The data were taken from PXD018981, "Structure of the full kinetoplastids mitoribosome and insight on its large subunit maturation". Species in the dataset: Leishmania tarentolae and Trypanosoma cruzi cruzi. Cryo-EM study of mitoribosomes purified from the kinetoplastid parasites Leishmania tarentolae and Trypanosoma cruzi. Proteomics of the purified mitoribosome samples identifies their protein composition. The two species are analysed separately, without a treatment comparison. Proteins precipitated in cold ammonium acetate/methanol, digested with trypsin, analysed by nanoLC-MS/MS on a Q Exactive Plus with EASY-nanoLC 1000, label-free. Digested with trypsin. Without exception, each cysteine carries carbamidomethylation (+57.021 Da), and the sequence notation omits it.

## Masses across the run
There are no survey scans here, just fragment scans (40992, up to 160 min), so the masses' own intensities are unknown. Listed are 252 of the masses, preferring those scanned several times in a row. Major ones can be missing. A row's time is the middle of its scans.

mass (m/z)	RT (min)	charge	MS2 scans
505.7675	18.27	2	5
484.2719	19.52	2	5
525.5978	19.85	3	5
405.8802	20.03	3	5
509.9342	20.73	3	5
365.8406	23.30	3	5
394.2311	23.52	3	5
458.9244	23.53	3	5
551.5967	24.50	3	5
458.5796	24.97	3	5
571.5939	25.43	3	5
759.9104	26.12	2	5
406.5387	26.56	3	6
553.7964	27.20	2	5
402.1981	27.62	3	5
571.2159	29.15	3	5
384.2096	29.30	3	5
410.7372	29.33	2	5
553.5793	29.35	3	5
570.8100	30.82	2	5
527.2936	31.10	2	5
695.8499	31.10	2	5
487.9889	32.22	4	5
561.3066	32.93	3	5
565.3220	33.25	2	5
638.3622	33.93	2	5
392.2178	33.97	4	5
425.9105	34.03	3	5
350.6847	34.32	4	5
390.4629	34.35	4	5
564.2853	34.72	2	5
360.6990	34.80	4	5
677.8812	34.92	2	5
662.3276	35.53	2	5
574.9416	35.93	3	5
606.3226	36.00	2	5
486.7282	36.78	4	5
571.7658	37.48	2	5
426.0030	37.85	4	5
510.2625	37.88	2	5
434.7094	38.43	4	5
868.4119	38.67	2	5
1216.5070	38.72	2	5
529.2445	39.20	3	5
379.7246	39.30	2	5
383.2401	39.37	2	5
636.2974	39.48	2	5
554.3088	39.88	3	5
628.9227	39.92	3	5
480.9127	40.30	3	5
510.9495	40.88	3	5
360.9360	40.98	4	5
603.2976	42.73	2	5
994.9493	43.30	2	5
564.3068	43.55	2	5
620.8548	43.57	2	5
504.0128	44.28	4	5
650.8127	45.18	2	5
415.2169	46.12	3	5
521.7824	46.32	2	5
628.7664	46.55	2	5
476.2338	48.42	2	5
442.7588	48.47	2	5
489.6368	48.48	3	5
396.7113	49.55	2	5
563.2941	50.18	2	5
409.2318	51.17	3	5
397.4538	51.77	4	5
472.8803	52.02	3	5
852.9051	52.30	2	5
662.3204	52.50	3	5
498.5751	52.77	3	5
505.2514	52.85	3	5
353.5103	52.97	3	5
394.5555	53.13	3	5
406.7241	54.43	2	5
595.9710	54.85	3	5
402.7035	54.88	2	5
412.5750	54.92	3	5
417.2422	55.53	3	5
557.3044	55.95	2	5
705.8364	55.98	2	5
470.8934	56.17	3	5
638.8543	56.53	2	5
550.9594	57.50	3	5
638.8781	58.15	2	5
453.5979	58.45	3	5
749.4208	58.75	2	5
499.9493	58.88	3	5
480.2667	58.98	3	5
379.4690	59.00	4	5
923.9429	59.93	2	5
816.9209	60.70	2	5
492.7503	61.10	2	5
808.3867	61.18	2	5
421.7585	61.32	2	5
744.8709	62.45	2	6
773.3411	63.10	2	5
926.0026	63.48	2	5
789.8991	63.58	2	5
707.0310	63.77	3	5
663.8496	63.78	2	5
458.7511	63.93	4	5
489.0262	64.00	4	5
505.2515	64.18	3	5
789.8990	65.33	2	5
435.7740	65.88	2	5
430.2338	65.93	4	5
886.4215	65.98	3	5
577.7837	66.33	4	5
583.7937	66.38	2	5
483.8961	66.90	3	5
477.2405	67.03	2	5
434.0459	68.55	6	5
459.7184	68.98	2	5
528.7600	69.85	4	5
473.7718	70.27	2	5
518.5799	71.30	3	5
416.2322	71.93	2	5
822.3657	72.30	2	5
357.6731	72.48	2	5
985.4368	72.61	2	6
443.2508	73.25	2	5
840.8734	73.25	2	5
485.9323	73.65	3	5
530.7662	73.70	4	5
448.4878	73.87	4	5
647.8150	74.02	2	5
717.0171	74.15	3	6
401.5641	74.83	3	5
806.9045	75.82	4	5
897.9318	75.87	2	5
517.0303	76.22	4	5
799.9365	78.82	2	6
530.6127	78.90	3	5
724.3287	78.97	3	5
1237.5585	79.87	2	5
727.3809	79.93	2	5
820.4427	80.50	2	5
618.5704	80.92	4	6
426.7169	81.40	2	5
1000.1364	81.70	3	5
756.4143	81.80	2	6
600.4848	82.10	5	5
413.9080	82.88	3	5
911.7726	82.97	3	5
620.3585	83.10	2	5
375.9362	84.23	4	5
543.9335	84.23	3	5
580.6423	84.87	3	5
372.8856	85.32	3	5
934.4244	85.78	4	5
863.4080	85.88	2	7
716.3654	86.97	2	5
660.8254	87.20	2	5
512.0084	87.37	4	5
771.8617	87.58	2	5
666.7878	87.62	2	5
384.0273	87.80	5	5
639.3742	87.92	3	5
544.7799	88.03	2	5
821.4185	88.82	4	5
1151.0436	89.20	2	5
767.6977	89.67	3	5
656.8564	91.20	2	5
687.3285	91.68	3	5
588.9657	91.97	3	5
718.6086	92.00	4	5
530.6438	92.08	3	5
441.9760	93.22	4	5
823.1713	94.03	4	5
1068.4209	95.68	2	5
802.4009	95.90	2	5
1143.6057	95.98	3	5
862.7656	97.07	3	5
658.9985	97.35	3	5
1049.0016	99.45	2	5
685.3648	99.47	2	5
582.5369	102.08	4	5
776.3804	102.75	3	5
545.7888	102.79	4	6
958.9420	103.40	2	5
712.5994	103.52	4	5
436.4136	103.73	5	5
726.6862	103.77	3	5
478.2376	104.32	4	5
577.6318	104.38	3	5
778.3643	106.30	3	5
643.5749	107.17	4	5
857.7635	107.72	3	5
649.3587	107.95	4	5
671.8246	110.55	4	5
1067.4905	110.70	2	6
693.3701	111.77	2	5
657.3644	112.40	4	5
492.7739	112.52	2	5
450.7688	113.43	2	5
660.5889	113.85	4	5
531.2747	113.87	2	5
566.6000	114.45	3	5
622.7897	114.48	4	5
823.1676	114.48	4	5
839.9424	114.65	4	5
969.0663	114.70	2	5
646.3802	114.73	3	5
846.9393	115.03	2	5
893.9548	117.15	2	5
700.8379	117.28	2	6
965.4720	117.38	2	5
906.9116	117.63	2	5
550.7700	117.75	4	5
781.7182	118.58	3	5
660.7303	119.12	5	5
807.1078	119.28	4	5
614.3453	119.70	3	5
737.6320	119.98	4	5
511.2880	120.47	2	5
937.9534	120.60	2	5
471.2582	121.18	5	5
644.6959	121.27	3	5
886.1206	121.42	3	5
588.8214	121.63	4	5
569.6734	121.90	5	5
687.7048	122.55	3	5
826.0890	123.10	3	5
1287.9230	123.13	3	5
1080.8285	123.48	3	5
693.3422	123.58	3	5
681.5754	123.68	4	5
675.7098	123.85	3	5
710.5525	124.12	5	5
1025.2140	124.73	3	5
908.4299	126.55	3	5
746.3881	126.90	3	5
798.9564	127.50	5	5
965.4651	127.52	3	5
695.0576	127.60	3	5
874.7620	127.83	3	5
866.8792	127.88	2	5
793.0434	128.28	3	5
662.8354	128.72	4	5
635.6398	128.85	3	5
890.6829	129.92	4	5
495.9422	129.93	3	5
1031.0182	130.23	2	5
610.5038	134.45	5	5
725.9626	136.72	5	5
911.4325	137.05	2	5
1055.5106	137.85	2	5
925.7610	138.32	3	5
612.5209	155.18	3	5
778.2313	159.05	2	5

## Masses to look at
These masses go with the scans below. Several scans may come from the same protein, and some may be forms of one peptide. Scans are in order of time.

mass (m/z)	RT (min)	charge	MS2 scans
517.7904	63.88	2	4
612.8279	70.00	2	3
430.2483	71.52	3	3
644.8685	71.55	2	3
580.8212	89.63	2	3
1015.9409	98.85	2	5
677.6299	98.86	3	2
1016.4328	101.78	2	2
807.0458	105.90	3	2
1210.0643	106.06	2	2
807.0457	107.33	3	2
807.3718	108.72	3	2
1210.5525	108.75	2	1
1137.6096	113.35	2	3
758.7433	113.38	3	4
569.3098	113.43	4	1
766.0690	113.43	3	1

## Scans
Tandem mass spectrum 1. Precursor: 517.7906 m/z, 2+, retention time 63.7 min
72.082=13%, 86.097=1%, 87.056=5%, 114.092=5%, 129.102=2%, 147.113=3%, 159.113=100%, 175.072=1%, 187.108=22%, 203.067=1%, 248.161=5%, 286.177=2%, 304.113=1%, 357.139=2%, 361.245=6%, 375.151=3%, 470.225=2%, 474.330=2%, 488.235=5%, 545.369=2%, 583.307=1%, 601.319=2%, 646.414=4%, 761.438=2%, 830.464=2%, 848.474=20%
Peaks accounted for:
72.08  immonium V
86.10  immonium L/I
129.10  y1-H2O+
147.11  y1+
159.11  a2+
175.07  internal-SD-CO
187.11  b2+
203.07  internal-SD
248.16  y2+
286.18  internal-TAL
304.11  internal-SDT
361.25  y3+
375.15  internal-SDTA
474.33  y4+
545.37  y5+
646.41  y6+
761.44  y7+
830.46  y8-H2O+
848.47  y8+
Match: SVSDTALLTK
Confidence: secure, 99%

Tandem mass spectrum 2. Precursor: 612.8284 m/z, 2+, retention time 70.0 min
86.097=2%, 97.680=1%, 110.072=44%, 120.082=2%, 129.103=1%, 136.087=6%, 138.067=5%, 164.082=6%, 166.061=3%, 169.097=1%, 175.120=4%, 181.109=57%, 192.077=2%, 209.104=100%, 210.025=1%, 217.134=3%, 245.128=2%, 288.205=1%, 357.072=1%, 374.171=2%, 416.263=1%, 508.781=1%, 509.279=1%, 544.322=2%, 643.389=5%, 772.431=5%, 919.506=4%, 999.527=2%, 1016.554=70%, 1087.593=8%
Peaks accounted for:
86.10  immonium L/I
110.07  immonium H
120.08  immonium F
169.10  internal-AP
175.12  y1+
181.11  a2+
209.10  b2+
217.13  internal-PF-CO
245.13  internal-PF
288.21  y2+
374.17  internal-PFE
416.26  y3+
508.78  y8++
509.28  y8++ M+1
544.32  y4+
643.39  y5+
772.43  y6+
919.51  y7+
999.53  y8-NH3+
1016.55  y8+
1087.59  y9+
Match: HAPFEVQQLR
Confidence: secure, 99%

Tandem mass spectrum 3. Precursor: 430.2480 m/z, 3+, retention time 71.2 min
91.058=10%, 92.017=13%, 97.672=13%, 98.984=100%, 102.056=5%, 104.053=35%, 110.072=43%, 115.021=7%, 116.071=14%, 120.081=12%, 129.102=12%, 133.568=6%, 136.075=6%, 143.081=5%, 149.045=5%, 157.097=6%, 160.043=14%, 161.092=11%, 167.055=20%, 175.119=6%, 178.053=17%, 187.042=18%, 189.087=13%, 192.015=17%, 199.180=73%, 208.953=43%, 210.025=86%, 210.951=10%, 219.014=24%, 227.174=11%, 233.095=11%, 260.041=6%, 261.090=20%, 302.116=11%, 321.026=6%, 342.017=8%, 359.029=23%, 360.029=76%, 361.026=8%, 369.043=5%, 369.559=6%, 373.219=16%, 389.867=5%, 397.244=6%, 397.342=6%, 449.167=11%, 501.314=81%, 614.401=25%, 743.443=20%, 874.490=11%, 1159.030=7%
Peaks accounted for:
102.06  immonium E
104.05  immonium M
129.10  y1-H2O+
199.18  a2+
227.17  b2+
397.24  b4-H2O+
501.31  y4+
614.40  y5+
743.44  y6+
874.49  y7+
Match: LISTMEIPTRK
Confidence: secure, 99%

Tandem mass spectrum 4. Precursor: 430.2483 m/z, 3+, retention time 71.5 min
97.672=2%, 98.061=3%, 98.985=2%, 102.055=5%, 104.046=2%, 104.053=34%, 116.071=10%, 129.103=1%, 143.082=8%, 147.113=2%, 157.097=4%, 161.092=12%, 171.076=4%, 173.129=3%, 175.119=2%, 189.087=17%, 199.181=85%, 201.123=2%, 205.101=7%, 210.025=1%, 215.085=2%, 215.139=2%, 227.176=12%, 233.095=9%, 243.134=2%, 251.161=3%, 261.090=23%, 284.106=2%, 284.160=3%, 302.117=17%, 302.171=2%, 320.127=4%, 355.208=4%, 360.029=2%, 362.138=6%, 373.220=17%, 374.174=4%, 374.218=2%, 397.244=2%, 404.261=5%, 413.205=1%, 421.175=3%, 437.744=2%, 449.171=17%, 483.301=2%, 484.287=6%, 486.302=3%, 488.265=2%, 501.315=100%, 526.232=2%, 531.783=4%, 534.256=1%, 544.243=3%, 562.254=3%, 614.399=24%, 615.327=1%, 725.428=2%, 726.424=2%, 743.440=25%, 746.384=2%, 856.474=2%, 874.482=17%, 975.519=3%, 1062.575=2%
The same precursor as scan 3 and at about the same time. Recurring here: scan 3's b2+, y4+, y5+, y6+ and y7+.
Peaks accounted for:
102.06  immonium E
104.05  immonium M
129.10  y1-H2O+
147.11  y1+
161.09  internal-ST-CO
171.08  internal-ST-H2O
173.13  internal-IS-CO
189.09  internal-ST
199.18  a2+
201.12  internal-IS
205.10  internal-TM-CO
215.09  internal-TM-H2O
215.14  internal-EI-CO
227.18  b2+
233.10  internal-TM
243.13  internal-EI
251.16  y4++
261.09  internal-ME
284.16  internal-IST-H2O
302.12  internal-STM-H2O
302.17  internal-IST
320.13  internal-STM
355.21  internal-PTR
362.14  internal-TME
374.17  internal-MEI
397.24  b4-H2O+
404.26  y3+
437.74  y7++
449.17  internal-STME
483.30  y4-H2O+
484.29  y4-NH3+
488.27  y8++
501.32  y4+
531.78  y9++
614.40  y5+
725.43  y6-H2O+
743.44  y6+
856.47  y7-H2O+
874.48  y7+
Match: LISTMEIPTRK
Confidence: secure, 99%

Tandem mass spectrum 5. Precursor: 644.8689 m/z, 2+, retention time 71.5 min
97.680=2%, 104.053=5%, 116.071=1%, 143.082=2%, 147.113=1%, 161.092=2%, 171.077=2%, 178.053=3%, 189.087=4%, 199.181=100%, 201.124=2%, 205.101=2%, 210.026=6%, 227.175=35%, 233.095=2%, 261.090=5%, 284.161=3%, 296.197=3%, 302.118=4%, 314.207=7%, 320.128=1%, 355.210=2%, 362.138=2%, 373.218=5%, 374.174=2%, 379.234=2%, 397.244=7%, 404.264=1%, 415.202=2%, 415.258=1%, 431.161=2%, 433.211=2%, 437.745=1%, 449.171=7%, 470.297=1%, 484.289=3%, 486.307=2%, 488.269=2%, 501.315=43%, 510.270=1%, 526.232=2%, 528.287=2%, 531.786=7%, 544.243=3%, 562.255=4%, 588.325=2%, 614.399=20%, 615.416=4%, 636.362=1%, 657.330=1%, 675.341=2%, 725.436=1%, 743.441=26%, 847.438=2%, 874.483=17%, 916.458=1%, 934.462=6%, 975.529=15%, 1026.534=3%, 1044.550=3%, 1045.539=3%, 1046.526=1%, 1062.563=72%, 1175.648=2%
Same neutral mass as scan 4, in a different charge state and at about the same time. Recurring here: scan 4's y3+, y4+, y5+, y6+, y7+, y7++, y8++ and y9++.
Peaks accounted for:
104.05  immonium M
147.11  y1+
161.09  internal-ST-CO
171.08  internal-ST-H2O
189.09  internal-ST
199.18  a2+
201.12  internal-IS
205.10  internal-TM-CO
227.18  b2+
233.10  internal-TM
261.09  internal-ME
296.20  b3-H2O+
302.12  internal-STM-H2O
314.21  b3+
320.13  internal-STM
355.21  internal-PTR
362.14  internal-TME
374.17  internal-MEI
397.24  b4-H2O+
404.26  y3+
415.26  b4+
433.21  internal-ISTM
437.75  y7++
449.17  internal-STME
484.29  y4-NH3+
488.27  y8++
501.32  y4+
528.29  b5-H2O+
531.79  y9++
588.33  y10++
614.40  y5+
636.36  precursor-NH3++
657.33  b6-H2O+
675.34  b6+
725.44  y6-H2O+
743.44  y6+
874.48  y7+
975.53  y8+
1044.55  y9-H2O+
1045.54  y9-NH3+
1062.56  y9+
1175.65  y10+
Match: LISTMEIPTRK
Confidence: secure, 99%

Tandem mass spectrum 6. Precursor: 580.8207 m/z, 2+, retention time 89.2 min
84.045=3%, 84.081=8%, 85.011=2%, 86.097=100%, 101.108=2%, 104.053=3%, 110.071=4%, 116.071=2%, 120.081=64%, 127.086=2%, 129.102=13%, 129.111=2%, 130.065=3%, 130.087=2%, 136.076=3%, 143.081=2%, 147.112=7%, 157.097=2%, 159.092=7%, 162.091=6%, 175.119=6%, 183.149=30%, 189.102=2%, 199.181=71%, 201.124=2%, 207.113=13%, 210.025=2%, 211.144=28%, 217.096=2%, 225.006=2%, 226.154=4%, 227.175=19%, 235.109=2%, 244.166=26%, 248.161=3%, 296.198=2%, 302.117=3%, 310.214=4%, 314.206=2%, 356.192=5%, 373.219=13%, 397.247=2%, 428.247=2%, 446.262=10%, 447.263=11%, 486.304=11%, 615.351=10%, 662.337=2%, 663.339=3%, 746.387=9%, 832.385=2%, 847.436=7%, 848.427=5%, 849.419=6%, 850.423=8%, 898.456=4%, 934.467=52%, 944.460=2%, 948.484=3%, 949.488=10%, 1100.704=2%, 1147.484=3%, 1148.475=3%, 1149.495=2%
Against scan 3, this peptide measures about 128.10 Da lighter. The peaks in common include scan 3's b2+. Moved by the same mass: scan 3's y4+ to 373.22 (y3+ here), y5+ to 486.30 (y4+ here), y6+ to 615.35 (y5+ here), y7+ to 746.39 (y6+ here).
Peaks accounted for:
84.05  immonium E-H2O
86.10  immonium L/I
104.05  immonium M
175.12  y1+
183.15  internal-IP-CO
199.18  a2+
201.12  internal-IS
211.14  internal-IP
227.18  b2+
296.20  b3-H2O+
314.21  b3+
356.19  y3-NH3+
373.22  y3+
397.25  b4-H2O+
486.30  y4+
615.35  y5+
746.39  y6+
847.44  y7+
934.47  y8+
Match: LISTMEIPTR
Confidence: secure, 99%

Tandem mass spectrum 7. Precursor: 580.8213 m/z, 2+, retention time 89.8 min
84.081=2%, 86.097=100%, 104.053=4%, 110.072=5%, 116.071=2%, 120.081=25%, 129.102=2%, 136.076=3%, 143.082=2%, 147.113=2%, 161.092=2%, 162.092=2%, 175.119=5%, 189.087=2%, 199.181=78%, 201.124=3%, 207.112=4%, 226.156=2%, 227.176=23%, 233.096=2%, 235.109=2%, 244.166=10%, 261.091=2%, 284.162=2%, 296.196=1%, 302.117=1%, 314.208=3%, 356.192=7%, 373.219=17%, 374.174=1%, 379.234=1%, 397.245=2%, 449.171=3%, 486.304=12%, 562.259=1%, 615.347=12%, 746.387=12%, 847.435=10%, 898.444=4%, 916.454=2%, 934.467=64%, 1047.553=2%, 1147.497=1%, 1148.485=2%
Same precursor as scan 6. The peaks in common include scan 6's b3+, y1+, y3+, y4+, y5+, y6+, y7+ and y8+.
Peaks accounted for:
86.10  immonium L/I
104.05  immonium M
161.09  internal-ST-CO
175.12  y1+
189.09  internal-ST
199.18  a2+
201.12  internal-IS
227.18  b2+
233.10  internal-TM
261.09  internal-ME
296.20  b3-H2O+
314.21  b3+
356.19  y3-NH3+
373.22  y3+
374.17  internal-MEI
397.25  b4-H2O+
449.17  internal-STME
486.30  y4+
615.35  y5+
746.39  y6+
847.44  y7+
916.45  y8-H2O+
934.47  y8+
1047.55  y9+
Match: LISTMEIPTR
Confidence: secure, 99%

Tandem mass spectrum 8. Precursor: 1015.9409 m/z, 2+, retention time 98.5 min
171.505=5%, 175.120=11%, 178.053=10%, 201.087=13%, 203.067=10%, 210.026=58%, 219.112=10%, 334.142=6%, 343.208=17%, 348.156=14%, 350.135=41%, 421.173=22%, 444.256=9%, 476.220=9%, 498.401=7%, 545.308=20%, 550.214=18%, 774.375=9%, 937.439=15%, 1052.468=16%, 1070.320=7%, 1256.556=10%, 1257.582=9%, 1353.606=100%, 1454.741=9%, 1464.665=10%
Peaks accounted for:
175.12  y1+
201.09  internal-AE
203.07  b2+
219.11  internal-FA
334.14  internal-DFA
343.21  y3+
348.16  internal-FAE
350.14  b3+
421.17  b4+
444.26  y4+
545.31  y5+
550.21  b5+
774.38  y7+
937.44  y8+
1052.47  y9+
1256.56  y11+
1353.61  y12+
Match: SDFAEQPGFDYNDTTPAR
Confidence: secure, 99%

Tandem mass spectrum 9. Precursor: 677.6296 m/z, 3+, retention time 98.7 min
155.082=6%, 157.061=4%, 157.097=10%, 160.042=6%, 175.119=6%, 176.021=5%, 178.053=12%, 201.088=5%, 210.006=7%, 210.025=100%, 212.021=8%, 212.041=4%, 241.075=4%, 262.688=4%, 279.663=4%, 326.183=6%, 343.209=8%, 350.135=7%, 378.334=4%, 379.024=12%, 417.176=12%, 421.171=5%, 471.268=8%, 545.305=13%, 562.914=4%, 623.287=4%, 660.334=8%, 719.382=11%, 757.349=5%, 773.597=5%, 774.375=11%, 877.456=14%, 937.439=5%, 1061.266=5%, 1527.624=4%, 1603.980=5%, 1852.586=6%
Same neutral mass as scan 8, at another charge and at about the same time. The peaks in common include that scan's b3+, b4+, y1+, y3+, y5+, y7+ and y8+.
Peaks accounted for:
175.12  y1+
326.18  y3-NH3+
343.21  y3+
350.14  b3+
417.18  internal-PGFD
421.17  b4+
545.31  y5+
660.33  y6+
757.35  y7-NH3+
774.38  y7+
937.44  y8+
Match: SDFAEQPGFDYNDTTPAR
Confidence: probable, 90%

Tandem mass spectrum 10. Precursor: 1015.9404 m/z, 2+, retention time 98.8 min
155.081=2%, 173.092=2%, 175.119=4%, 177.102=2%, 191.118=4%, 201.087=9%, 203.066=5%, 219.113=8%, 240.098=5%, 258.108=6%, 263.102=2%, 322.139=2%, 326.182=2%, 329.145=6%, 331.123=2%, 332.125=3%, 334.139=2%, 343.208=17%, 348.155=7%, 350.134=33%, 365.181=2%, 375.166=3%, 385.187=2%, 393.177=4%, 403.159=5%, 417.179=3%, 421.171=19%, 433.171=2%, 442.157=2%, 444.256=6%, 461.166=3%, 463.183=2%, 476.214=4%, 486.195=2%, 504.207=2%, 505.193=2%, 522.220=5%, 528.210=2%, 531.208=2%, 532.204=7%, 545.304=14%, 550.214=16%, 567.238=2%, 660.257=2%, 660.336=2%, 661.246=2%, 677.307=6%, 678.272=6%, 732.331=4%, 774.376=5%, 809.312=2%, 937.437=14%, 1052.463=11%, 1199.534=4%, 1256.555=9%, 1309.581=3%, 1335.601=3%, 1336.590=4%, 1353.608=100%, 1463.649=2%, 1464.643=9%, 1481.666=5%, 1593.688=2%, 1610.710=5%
The same neutral mass as scan 9, at another charge and at about the same time. Recurring here: scan 9's b3+, b4+, y1+, y3+, y5+, y6+, y7+ and y8+.
Peaks accounted for:
155.08  internal-PG
173.09  internal-AE-CO
175.12  y1+
191.12  internal-FA-CO
201.09  internal-AE
203.07  b2+
219.11  internal-FA
240.10  internal-EQ-H2O
258.11  internal-EQ
263.10  internal-DF
322.14  a3+
326.18  y3-NH3+
329.15  internal-AEQ
331.12  internal-NDT
332.13  b3-H2O+
334.14  internal-DFA
343.21  y3+
348.16  internal-FAE
350.13  b3+
393.18  a4+
403.16  b4-H2O+
417.18  internal-PGFD
421.17  b4+
444.26  y4+
463.18  internal-DFAE
476.21  internal-FAEQ
522.22  a5+
532.20  b5-H2O+
545.30  y5+
550.21  b5+
660.26  b6-H2O+
660.34  y6+
661.25  b6-NH3+
677.31  y12++
678.27  b6+
732.33  y13-H2O++
774.38  y7+
937.44  y8+
1052.46  y9+
1199.53  y10+
1256.56  y11+
1335.60  y12-H2O+
1336.59  y12-NH3+
1353.61  y12+
1463.65  y13-H2O+
1464.64  y13-NH3+
1481.67  y13+
1593.69  y14-NH3+
1610.71  y14+
Match: SDFAEQPGFDYNDTTPAR
Confidence: secure, 99%

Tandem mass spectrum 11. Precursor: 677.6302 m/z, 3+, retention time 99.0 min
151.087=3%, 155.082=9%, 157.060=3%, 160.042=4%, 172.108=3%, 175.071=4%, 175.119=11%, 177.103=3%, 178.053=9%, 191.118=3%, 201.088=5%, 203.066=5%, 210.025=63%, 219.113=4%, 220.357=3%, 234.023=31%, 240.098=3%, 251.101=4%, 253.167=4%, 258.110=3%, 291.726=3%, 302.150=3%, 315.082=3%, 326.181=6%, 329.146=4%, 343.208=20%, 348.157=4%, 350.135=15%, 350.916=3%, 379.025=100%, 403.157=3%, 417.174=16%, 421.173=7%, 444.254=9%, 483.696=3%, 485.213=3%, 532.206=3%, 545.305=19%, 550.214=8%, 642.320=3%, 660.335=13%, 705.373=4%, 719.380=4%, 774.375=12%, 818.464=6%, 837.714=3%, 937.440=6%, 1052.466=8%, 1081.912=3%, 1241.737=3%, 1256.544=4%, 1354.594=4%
The same neutral mass as scan 8, at another charge. Recurring here: scan 8's y1+, y3+, y4+, y5+, y7+, y8+, y9+ and y11+.
Peaks accounted for:
172.11  y3++
175.07  a2+
175.12  y1+
203.07  b2+
302.15  internal-PGF
326.18  y3-NH3+
329.15  internal-AEQ
343.21  y3+
348.16  internal-FAE
350.14  b3+
403.16  b4-H2O+
417.17  internal-PGFD
421.17  b4+
444.25  y4+
532.21  b5-H2O+
545.31  y5+
550.21  b5+
642.32  y6-H2O+
660.34  y6+
774.38  y7+
937.44  y8+
1052.47  y9+
1256.54  y11+
Match: SDFAEQPGFDYNDTTPAR
Confidence: secure, 99%

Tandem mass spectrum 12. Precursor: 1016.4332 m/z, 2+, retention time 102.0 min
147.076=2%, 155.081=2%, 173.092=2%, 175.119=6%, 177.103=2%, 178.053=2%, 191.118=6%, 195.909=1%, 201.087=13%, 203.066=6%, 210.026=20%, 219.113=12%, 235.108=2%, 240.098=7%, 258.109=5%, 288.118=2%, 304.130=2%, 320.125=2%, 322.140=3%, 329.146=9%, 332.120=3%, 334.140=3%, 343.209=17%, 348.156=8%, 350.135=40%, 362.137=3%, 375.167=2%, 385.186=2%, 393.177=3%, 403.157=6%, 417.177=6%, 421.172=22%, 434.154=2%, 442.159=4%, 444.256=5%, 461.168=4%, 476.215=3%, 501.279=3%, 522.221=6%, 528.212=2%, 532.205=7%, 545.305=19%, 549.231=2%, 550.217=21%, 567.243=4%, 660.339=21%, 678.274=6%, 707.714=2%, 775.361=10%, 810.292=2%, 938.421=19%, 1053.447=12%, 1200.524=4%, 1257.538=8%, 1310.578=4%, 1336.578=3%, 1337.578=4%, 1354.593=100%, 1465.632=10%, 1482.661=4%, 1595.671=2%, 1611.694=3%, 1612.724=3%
Relative to scan 11, the neutral mass is about 0.98 Da heavier. The peaks in common include that scan's b2+, b3+, b4+, b5+, y1+, y3+, y4+ and y5+. Shifted by that mass: that scan's y7+ to 775.36, y8+ to 938.42, y9+ to 1053.45, y11+ to 1257.54.
Peaks accounted for:
155.08  internal-PG
173.09  internal-AE-CO
175.12  y1+
191.12  internal-FA-CO
201.09  internal-AE
203.07  b2+
219.11  internal-FA
240.10  internal-EQ-H2O
258.11  internal-EQ
320.13  internal-GFD
322.14  a3+
329.15  internal-AEQ
334.14  internal-DFA
343.21  y3+
348.16  internal-FAE
350.14  b3+
393.18  a4+
403.16  b4-H2O+
417.18  internal-PGFD
421.17  b4+
444.26  y4+
476.22  internal-FAEQ
522.22  a5+
532.21  b5-H2O+
545.31  y5+
550.22  b5+
678.27  b6+
775.36  y7+
938.42  y8+
1053.45  y9+
1200.52  y10+
1257.54  y11+
1336.58  y12-H2O+
1337.58  y12-H2O+ M+1
1354.59  y12+
1465.63  y13-NH3+
1482.66  y13+
1611.69  y14+
Match: SDFAEQPGFDYN(deam)DTTPAR
Confidence: secure, 99%

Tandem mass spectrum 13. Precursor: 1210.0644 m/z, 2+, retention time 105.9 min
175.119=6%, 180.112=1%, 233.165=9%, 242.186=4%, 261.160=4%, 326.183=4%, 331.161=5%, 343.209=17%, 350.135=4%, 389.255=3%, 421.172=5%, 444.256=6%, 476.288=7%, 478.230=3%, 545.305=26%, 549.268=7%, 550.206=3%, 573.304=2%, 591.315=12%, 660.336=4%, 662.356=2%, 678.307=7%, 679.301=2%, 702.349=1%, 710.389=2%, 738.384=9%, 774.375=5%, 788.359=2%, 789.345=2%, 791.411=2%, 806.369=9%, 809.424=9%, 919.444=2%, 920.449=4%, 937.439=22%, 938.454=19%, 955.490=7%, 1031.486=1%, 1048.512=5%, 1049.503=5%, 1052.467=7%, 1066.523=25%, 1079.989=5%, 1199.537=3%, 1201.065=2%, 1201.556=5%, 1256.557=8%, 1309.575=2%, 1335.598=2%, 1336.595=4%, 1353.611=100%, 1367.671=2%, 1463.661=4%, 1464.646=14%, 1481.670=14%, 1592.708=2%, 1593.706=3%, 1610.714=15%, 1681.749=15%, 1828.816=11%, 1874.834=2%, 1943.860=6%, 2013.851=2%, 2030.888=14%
Against scan 11, this peptide measures about 388.25 Da heavier. Recurring here: scan 11's y3+, y4+, y5+, y6+, y7+, y8+, y9+ and y11+. Moved by the same mass: scan 11's b2+ to 591.32 (b5+ here), b3+ to 738.38 (b6+ here), b4+ to 809.42 (b7+ here).
Peaks accounted for:
175.12  y1+
233.17  a2+
242.19  internal-LK
261.16  b2+
326.18  y3-NH3+
331.16  internal-KSD
343.21  y3+
350.14  internal-SDF
389.26  b3+
421.17  internal-SDFA
444.26  y4+
476.29  b4+
478.23  internal-KSDF
545.31  y5+
573.30  b5-H2O+
591.32  b5+
660.34  y6+
710.39  a6+
738.38  b6+
774.38  y7+
791.41  b7-H2O+
809.42  b7+
920.45  b8-H2O+
937.44  y8+
1048.51  b9-H2O+
1049.50  b9-NH3+
1052.47  y9+
1066.52  b9+
1079.99  y19++
1199.54  y10+
1201.07  precursor-H2O++
1201.56  precursor-NH3++
1256.56  y11+
1335.60  y12-H2O+
1336.60  y12-NH3+
1353.61  y12+
1367.67  b12+
1463.66  y13-H2O+
1464.65  y13-NH3+
1481.67  y13+
1592.71  y14-H2O+
1593.71  y14-H2O+ M+1
1610.71  y14+
1681.75  y15+
1828.82  y16+
1874.83  b16+
1943.86  y17+
2013.85  y18-NH3+
2030.89  y18+
Match: FLKSDFAEQPGFDYNDTTPAR
Confidence: secure, 99%

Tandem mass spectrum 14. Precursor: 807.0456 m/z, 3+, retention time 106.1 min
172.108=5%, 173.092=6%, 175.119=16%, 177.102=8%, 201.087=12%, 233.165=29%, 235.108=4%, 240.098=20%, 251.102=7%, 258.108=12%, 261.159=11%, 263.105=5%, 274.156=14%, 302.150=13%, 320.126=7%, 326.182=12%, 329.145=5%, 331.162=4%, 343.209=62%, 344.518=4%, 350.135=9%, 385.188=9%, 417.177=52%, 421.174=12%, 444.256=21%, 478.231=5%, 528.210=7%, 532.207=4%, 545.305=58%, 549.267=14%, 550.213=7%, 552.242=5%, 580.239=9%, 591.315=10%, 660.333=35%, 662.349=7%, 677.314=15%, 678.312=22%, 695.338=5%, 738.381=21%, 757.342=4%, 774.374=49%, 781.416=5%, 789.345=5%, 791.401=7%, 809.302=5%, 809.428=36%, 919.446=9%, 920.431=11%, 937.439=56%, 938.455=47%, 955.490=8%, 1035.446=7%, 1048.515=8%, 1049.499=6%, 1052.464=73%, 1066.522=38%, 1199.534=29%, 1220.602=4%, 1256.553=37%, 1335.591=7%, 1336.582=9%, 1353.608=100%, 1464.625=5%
The same neutral mass as scan 13, in a different charge state and at about the same time. Shared peaks include that scan's y5+, y6+, y7+, y8+, y9+, y10+, y11+ and y12+.
Peaks accounted for:
172.11  y3++
173.09  internal-AE-CO
175.12  y1+
201.09  internal-AE
233.17  a2+
235.11  internal-DF-CO
240.10  internal-EQ-H2O
258.11  internal-EQ
261.16  b2+
263.11  internal-DF
302.15  internal-PGF
320.13  internal-GFD
326.18  y3-NH3+
329.15  internal-AEQ
331.16  internal-KSD
343.21  y3+
350.14  internal-SDF
417.18  internal-PGFD
421.17  internal-SDFA
444.26  y4+
478.23  internal-KSDF
545.31  y5+
580.24  internal-PGFDY
591.32  b5+
660.33  y6+
677.31  y12++
738.38  b6+
757.34  y7-NH3+
774.37  y7+
809.43  b7+
937.44  y8+
938.46  b8+
1035.45  y9-NH3+
1048.52  b9-H2O+
1049.50  b9-NH3+
1052.46  y9+
1066.52  b9+
1199.53  y10+
1220.60  b11+
1256.55  y11+
1335.59  y12-H2O+
1336.58  y12-NH3+
1353.61  y12+
Match: FLKSDFAEQPGFDYNDTTPAR
Confidence: secure, 99%

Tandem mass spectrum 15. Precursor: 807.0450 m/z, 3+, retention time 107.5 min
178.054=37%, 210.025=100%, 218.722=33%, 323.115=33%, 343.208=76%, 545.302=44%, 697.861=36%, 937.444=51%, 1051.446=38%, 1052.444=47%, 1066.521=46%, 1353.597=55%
Same neutral mass as scan 13, at another charge, but 2 min later. The peaks in common include scan 13's b9+, y3+, y5+, y8+, y9+ and y12+.
Peaks accounted for:
343.21  y3+
545.30  y5+
937.44  y8+
1052.44  y9+
1066.52  b9+
1353.60  y12+
Match: FLKSDFAEQPGFDYNDTTPAR
Confidence: probable, 90%

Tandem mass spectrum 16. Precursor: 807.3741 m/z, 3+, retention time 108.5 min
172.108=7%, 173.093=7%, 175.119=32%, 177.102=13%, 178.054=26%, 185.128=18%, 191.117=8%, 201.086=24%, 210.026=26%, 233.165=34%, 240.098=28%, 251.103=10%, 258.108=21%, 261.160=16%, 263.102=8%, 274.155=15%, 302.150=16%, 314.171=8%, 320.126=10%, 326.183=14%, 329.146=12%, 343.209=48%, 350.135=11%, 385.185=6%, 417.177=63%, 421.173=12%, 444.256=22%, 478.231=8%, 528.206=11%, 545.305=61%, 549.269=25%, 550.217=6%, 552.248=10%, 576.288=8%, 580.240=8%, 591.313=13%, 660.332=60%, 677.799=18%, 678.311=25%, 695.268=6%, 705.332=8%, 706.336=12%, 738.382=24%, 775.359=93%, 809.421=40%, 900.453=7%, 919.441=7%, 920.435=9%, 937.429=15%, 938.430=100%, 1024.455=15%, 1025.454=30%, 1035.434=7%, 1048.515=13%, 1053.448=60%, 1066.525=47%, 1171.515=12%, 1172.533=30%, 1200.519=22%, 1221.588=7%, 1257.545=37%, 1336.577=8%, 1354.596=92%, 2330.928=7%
Relative to scan 14, the neutral mass is about 0.99 Da heavier. Recurring here: that scan's b7+, b9+, y1+, y3+, y3++, y4+, y5+ and y6+. Moved by the same mass: that scan's y7+ to 775.36, y8+ to 938.43, y9+ to 1053.45, y10+ to 1200.52, y11+ to 1257.55.
Peaks accounted for:
172.11  y3++
173.09  internal-AE-CO
175.12  y1+
201.09  internal-AE
233.17  a2+
240.10  internal-EQ-H2O
258.11  internal-EQ
261.16  b2+
263.10  internal-DF
302.15  internal-PGF
320.13  internal-GFD
326.18  y3-NH3+
329.15  internal-AEQ
343.21  y3+
350.14  internal-SDF
417.18  internal-PGFD
421.17  internal-SDFA
444.26  y4+
478.23  internal-KSDF
545.31  y5+
580.24  internal-PGFDY
591.31  b5+
660.33  y6+
677.80  y12++
695.27  internal-PGFDYN(deam)
738.38  b6+
775.36  y7+
809.42  b7+
938.43  y8+
1035.43  y9-H2O+
1048.52  b9-H2O+
1053.45  y9+
1066.53  b9+
1200.52  y10+
1257.55  y11+
1336.58  y12-H2O+
1354.60  y12+
Match: FLKSDFAEQPGFDYN(deam)DTTPAR
Confidence: secure, 99%

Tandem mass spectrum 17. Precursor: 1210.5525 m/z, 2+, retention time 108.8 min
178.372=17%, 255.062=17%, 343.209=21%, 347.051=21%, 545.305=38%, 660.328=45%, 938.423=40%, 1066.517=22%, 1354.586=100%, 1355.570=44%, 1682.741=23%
Same neutral mass as scan 16, in a different charge state and at about the same time. Recurring here: scan 16's b9+, y3+, y5+, y6+, y8+ and y12+.
Peaks accounted for:
343.21  y3+
545.31  y5+
660.33  y6+
938.42  y8+
1066.52  b9+
1354.59  y12+
1682.74  y15+
Match: FLKSDFAEQPGFDYN(deam)DTTPAR
Confidence: probable, 90%

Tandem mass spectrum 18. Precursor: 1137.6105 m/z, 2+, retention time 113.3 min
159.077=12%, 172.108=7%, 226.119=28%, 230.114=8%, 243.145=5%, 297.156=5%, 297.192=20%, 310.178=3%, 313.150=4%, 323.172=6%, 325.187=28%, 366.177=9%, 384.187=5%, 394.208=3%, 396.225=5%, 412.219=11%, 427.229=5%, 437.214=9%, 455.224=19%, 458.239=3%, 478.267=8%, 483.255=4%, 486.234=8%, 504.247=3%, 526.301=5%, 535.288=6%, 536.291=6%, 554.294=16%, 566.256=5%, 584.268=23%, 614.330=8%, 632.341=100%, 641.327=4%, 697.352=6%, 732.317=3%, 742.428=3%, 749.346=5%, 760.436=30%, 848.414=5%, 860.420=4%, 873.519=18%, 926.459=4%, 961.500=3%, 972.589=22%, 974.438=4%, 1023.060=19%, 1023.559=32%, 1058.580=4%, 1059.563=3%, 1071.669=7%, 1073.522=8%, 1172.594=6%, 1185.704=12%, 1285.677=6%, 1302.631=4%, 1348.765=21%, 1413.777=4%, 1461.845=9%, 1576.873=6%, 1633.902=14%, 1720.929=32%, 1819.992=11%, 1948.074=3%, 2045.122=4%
Peaks accounted for:
159.08  b2+
226.12  internal-APG
230.11  b3+
297.16  internal-AAPG
310.18  y2+
323.17  internal-PGPA
325.19  internal-PGAV
366.18  b5-H2O+
384.19  b5+
412.22  internal-PGAVS
427.23  a6+
437.21  b6-H2O+
455.22  b6+
478.27  y4+
486.23  internal-PGPAY
526.30  a7+
535.29  y5+
554.29  b7+
632.34  y6+
641.33  b8+
760.44  y7+
873.52  y8+
926.46  b11+
972.59  y9+
1023.06  y20++
1023.56  y20++ M+1
1058.58  y21++
1185.70  y11+
1302.63  b14+
1348.77  y12+
1461.85  y13+
1576.87  y14+
1633.90  y15+
1720.93  y16+
1819.99  y17+
1948.07  y19+
2045.12  y20+
Match: SAAPGAVSGDIYNVVLKPGPAYK
Confidence: secure, 99%

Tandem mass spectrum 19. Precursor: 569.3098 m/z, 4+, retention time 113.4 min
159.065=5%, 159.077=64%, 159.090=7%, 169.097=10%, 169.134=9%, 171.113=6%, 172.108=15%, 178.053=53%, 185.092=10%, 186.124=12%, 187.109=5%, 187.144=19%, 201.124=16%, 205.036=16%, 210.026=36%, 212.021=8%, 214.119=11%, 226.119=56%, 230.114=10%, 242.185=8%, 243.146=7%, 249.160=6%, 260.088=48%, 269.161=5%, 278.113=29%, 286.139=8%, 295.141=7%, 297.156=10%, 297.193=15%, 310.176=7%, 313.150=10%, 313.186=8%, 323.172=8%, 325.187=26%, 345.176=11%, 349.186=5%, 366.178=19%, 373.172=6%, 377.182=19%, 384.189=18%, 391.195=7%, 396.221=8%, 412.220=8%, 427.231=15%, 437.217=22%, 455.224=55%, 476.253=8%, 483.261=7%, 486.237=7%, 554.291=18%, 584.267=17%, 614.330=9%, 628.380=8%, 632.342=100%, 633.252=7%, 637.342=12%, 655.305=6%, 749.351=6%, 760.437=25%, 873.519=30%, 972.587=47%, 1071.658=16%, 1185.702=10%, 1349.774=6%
The same neutral mass as scan 18, in a different charge state and at about the same time. Recurring here: that scan's b6+, b7+, y2+, y6+, y7+, y8+, y9+ and y11+.
Peaks accounted for:
159.08  b2+
226.12  internal-APG
230.11  b3+
260.09  internal-SGD
286.14  internal-GDI
297.16  internal-AAPG
310.18  y2+
313.19  internal-NVV
323.17  internal-PGPA
325.19  internal-PGAV
366.18  b5-H2O+
373.17  internal-SGDI
377.18  internal-YNV
384.19  b5+
391.20  internal-IYN
412.22  internal-PGAVS
427.23  a6+
437.22  b6-H2O+
455.22  b6+
476.25  internal-YNVV
486.24  internal-PGPAY
554.29  b7+
632.34  y6+
760.44  y7+
873.52  y8+
972.59  y9+
1071.66  y10+
1185.70  y11+
Match: SAAPGAVSGDIYNVVLKPGPAYK
Confidence: secure, 99%

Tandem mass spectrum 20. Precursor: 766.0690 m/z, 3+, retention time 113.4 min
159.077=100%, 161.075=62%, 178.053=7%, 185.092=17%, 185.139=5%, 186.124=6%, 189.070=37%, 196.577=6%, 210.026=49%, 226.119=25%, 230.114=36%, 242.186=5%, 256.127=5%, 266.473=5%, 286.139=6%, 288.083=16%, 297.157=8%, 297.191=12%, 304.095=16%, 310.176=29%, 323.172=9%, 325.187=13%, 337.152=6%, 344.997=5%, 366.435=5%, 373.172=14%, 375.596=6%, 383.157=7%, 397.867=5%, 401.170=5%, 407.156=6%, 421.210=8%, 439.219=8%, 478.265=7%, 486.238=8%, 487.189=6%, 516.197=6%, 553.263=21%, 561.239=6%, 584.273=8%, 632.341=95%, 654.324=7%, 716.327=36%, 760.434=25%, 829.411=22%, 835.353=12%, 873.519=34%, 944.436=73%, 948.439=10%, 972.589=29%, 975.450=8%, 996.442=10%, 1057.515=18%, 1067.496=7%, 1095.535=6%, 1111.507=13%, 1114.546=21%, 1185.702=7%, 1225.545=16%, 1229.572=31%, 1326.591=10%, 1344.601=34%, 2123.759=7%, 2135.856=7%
Compared with scan 19, the neutral mass is about 21.98 Da heavier. Shared peaks include that scan's b2+, b3+, y2+, y6+, y7+, y8+, y9+ and y11+.
Peaks accounted for:
159.08  b2+
226.12  internal-APG
230.11  b3+
297.16  internal-AAPG
310.18  y2+
323.17  internal-PGPA
325.19  internal-PGAV
478.27  y4+
486.24  internal-PGPAY
632.34  y6+
760.43  y7+
835.35  b10+
873.52  y8+
948.44  b11+
972.59  y9+
1111.51  b12+
1185.70  y11+
1225.55  b13+
Match: SAAPGAVSGDIYNVVLKPGPAYK with a sodium ion in place of a proton (+21.982 Da) (unlocalised)
Confidence: probable, 90%

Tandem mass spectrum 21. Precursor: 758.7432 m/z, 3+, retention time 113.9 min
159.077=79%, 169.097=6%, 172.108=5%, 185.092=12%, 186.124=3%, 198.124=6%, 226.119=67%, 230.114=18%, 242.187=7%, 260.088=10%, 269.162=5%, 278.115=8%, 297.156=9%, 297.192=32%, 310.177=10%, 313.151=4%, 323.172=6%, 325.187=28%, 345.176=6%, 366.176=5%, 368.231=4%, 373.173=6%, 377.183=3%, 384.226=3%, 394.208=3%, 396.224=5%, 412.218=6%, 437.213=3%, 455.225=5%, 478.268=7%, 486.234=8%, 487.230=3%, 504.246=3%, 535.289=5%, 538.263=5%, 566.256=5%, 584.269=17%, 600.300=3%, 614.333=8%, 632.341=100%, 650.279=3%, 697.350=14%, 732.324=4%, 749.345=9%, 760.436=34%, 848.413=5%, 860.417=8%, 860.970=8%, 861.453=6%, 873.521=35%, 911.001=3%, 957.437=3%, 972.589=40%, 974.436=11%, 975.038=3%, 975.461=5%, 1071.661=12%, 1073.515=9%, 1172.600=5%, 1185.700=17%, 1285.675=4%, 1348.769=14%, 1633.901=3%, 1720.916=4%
The same neutral mass as scan 18, at another charge. Recurring here: scan 18's y6+, y7+, y8+, y9+, y11+, y12+, y15+ and y16+.
Peaks accounted for:
159.08  b2+
169.10  internal-AP
226.12  internal-APG
230.11  b3+
242.19  internal-LK
260.09  internal-SGD
278.12  internal-YN
297.16  internal-AAPG
310.18  y2+
323.17  internal-PGPA
325.19  internal-PGAV
366.18  b5-H2O+
373.17  internal-SGDI
377.18  internal-YNV
412.22  internal-PGAVS
437.21  b6-H2O+
455.23  b6+
478.27  y4+
486.23  internal-PGPAY
535.29  y5+
632.34  y6+
760.44  y7+
860.97  y16++
873.52  y8+
972.59  y9+
1071.66  y10+
1185.70  y11+
1348.77  y12+
1633.90  y15+
1720.92  y16+
Match: SAAPGAVSGDIYNVVLKPGPAYK
Confidence: secure, 99%

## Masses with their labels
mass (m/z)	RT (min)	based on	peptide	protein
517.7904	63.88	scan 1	SVSDTALLTK	Dihydrolipoamide acetyltransferaselike protein (A0A640KEZ3)
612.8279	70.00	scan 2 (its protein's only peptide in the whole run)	HAPFEVQQLR	Uncharacterized protein (A0A7J6Y516) (rests on one peptide)
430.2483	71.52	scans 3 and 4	LISTMEIPTRK	Dihydrolipoamide acetyltransferaselike protein (A0A640KEZ3)
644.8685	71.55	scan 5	LISTMEIPTRK	Dihydrolipoamide acetyltransferaselike protein (A0A640KEZ3)
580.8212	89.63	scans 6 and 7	LISTMEIPTR	Dihydrolipoamide acetyltransferaselike protein (A0A640KEZ3)
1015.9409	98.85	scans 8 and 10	SDFAEQPGFDYNDTTPAR	Dihydrolipoamide acetyltransferaselike protein (A0A640KEZ3)
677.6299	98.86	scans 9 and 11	SDFAEQPGFDYNDTTPAR	Dihydrolipoamide acetyltransferaselike protein (A0A640KEZ3)
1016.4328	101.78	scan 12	SDFAEQPGFDYN(deam)DTTPAR	Dihydrolipoamide acetyltransferaselike protein (A0A640KEZ3)
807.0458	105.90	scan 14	FLKSDFAEQPGFDYNDTTPAR	Dihydrolipoamide acetyltransferaselike protein (A0A640KEZ3)
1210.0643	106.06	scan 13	FLKSDFAEQPGFDYNDTTPAR	Dihydrolipoamide acetyltransferaselike protein (A0A640KEZ3)
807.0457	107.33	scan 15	FLKSDFAEQPGFDYNDTTPAR	Dihydrolipoamide acetyltransferaselike protein (A0A640KEZ3)
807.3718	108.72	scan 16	FLKSDFAEQPGFDYN(deam)DTTPAR	Dihydrolipoamide acetyltransferaselike protein (A0A640KEZ3)
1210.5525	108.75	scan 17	FLKSDFAEQPGFDYN(deam)DTTPAR	Dihydrolipoamide acetyltransferaselike protein (A0A640KEZ3)
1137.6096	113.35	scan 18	SAAPGAVSGDIYNVVLKPGPAYK	Dihydrolipoamide acetyltransferaselike protein (A0A640KEZ3)
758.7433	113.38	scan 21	SAAPGAVSGDIYNVVLKPGPAYK	Dihydrolipoamide acetyltransferaselike protein (A0A640KEZ3)
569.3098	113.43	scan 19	SAAPGAVSGDIYNVVLKPGPAYK	Dihydrolipoamide acetyltransferaselike protein (A0A640KEZ3)
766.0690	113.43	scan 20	SAAPGAVSGDIYNVVLKPGPAYK plus a sodium ion in place of a proton (+21.982 Da), site not determined	Dihydrolipoamide acetyltransferaselike protein (A0A640KEZ3)

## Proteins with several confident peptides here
- Scans 1, 3, 4, 5, 6, 7, 8, 9, 10, 11, 12, 13, 14, 15, 16, 17, 18, 19, 20 and 21: 6 peptides of Dihydrolipoamide acetyltransferaselike protein (LtaPh_2105601, A0A640KEZ3). These scans cover residues 306-326 and 348-391 of its 397 residues.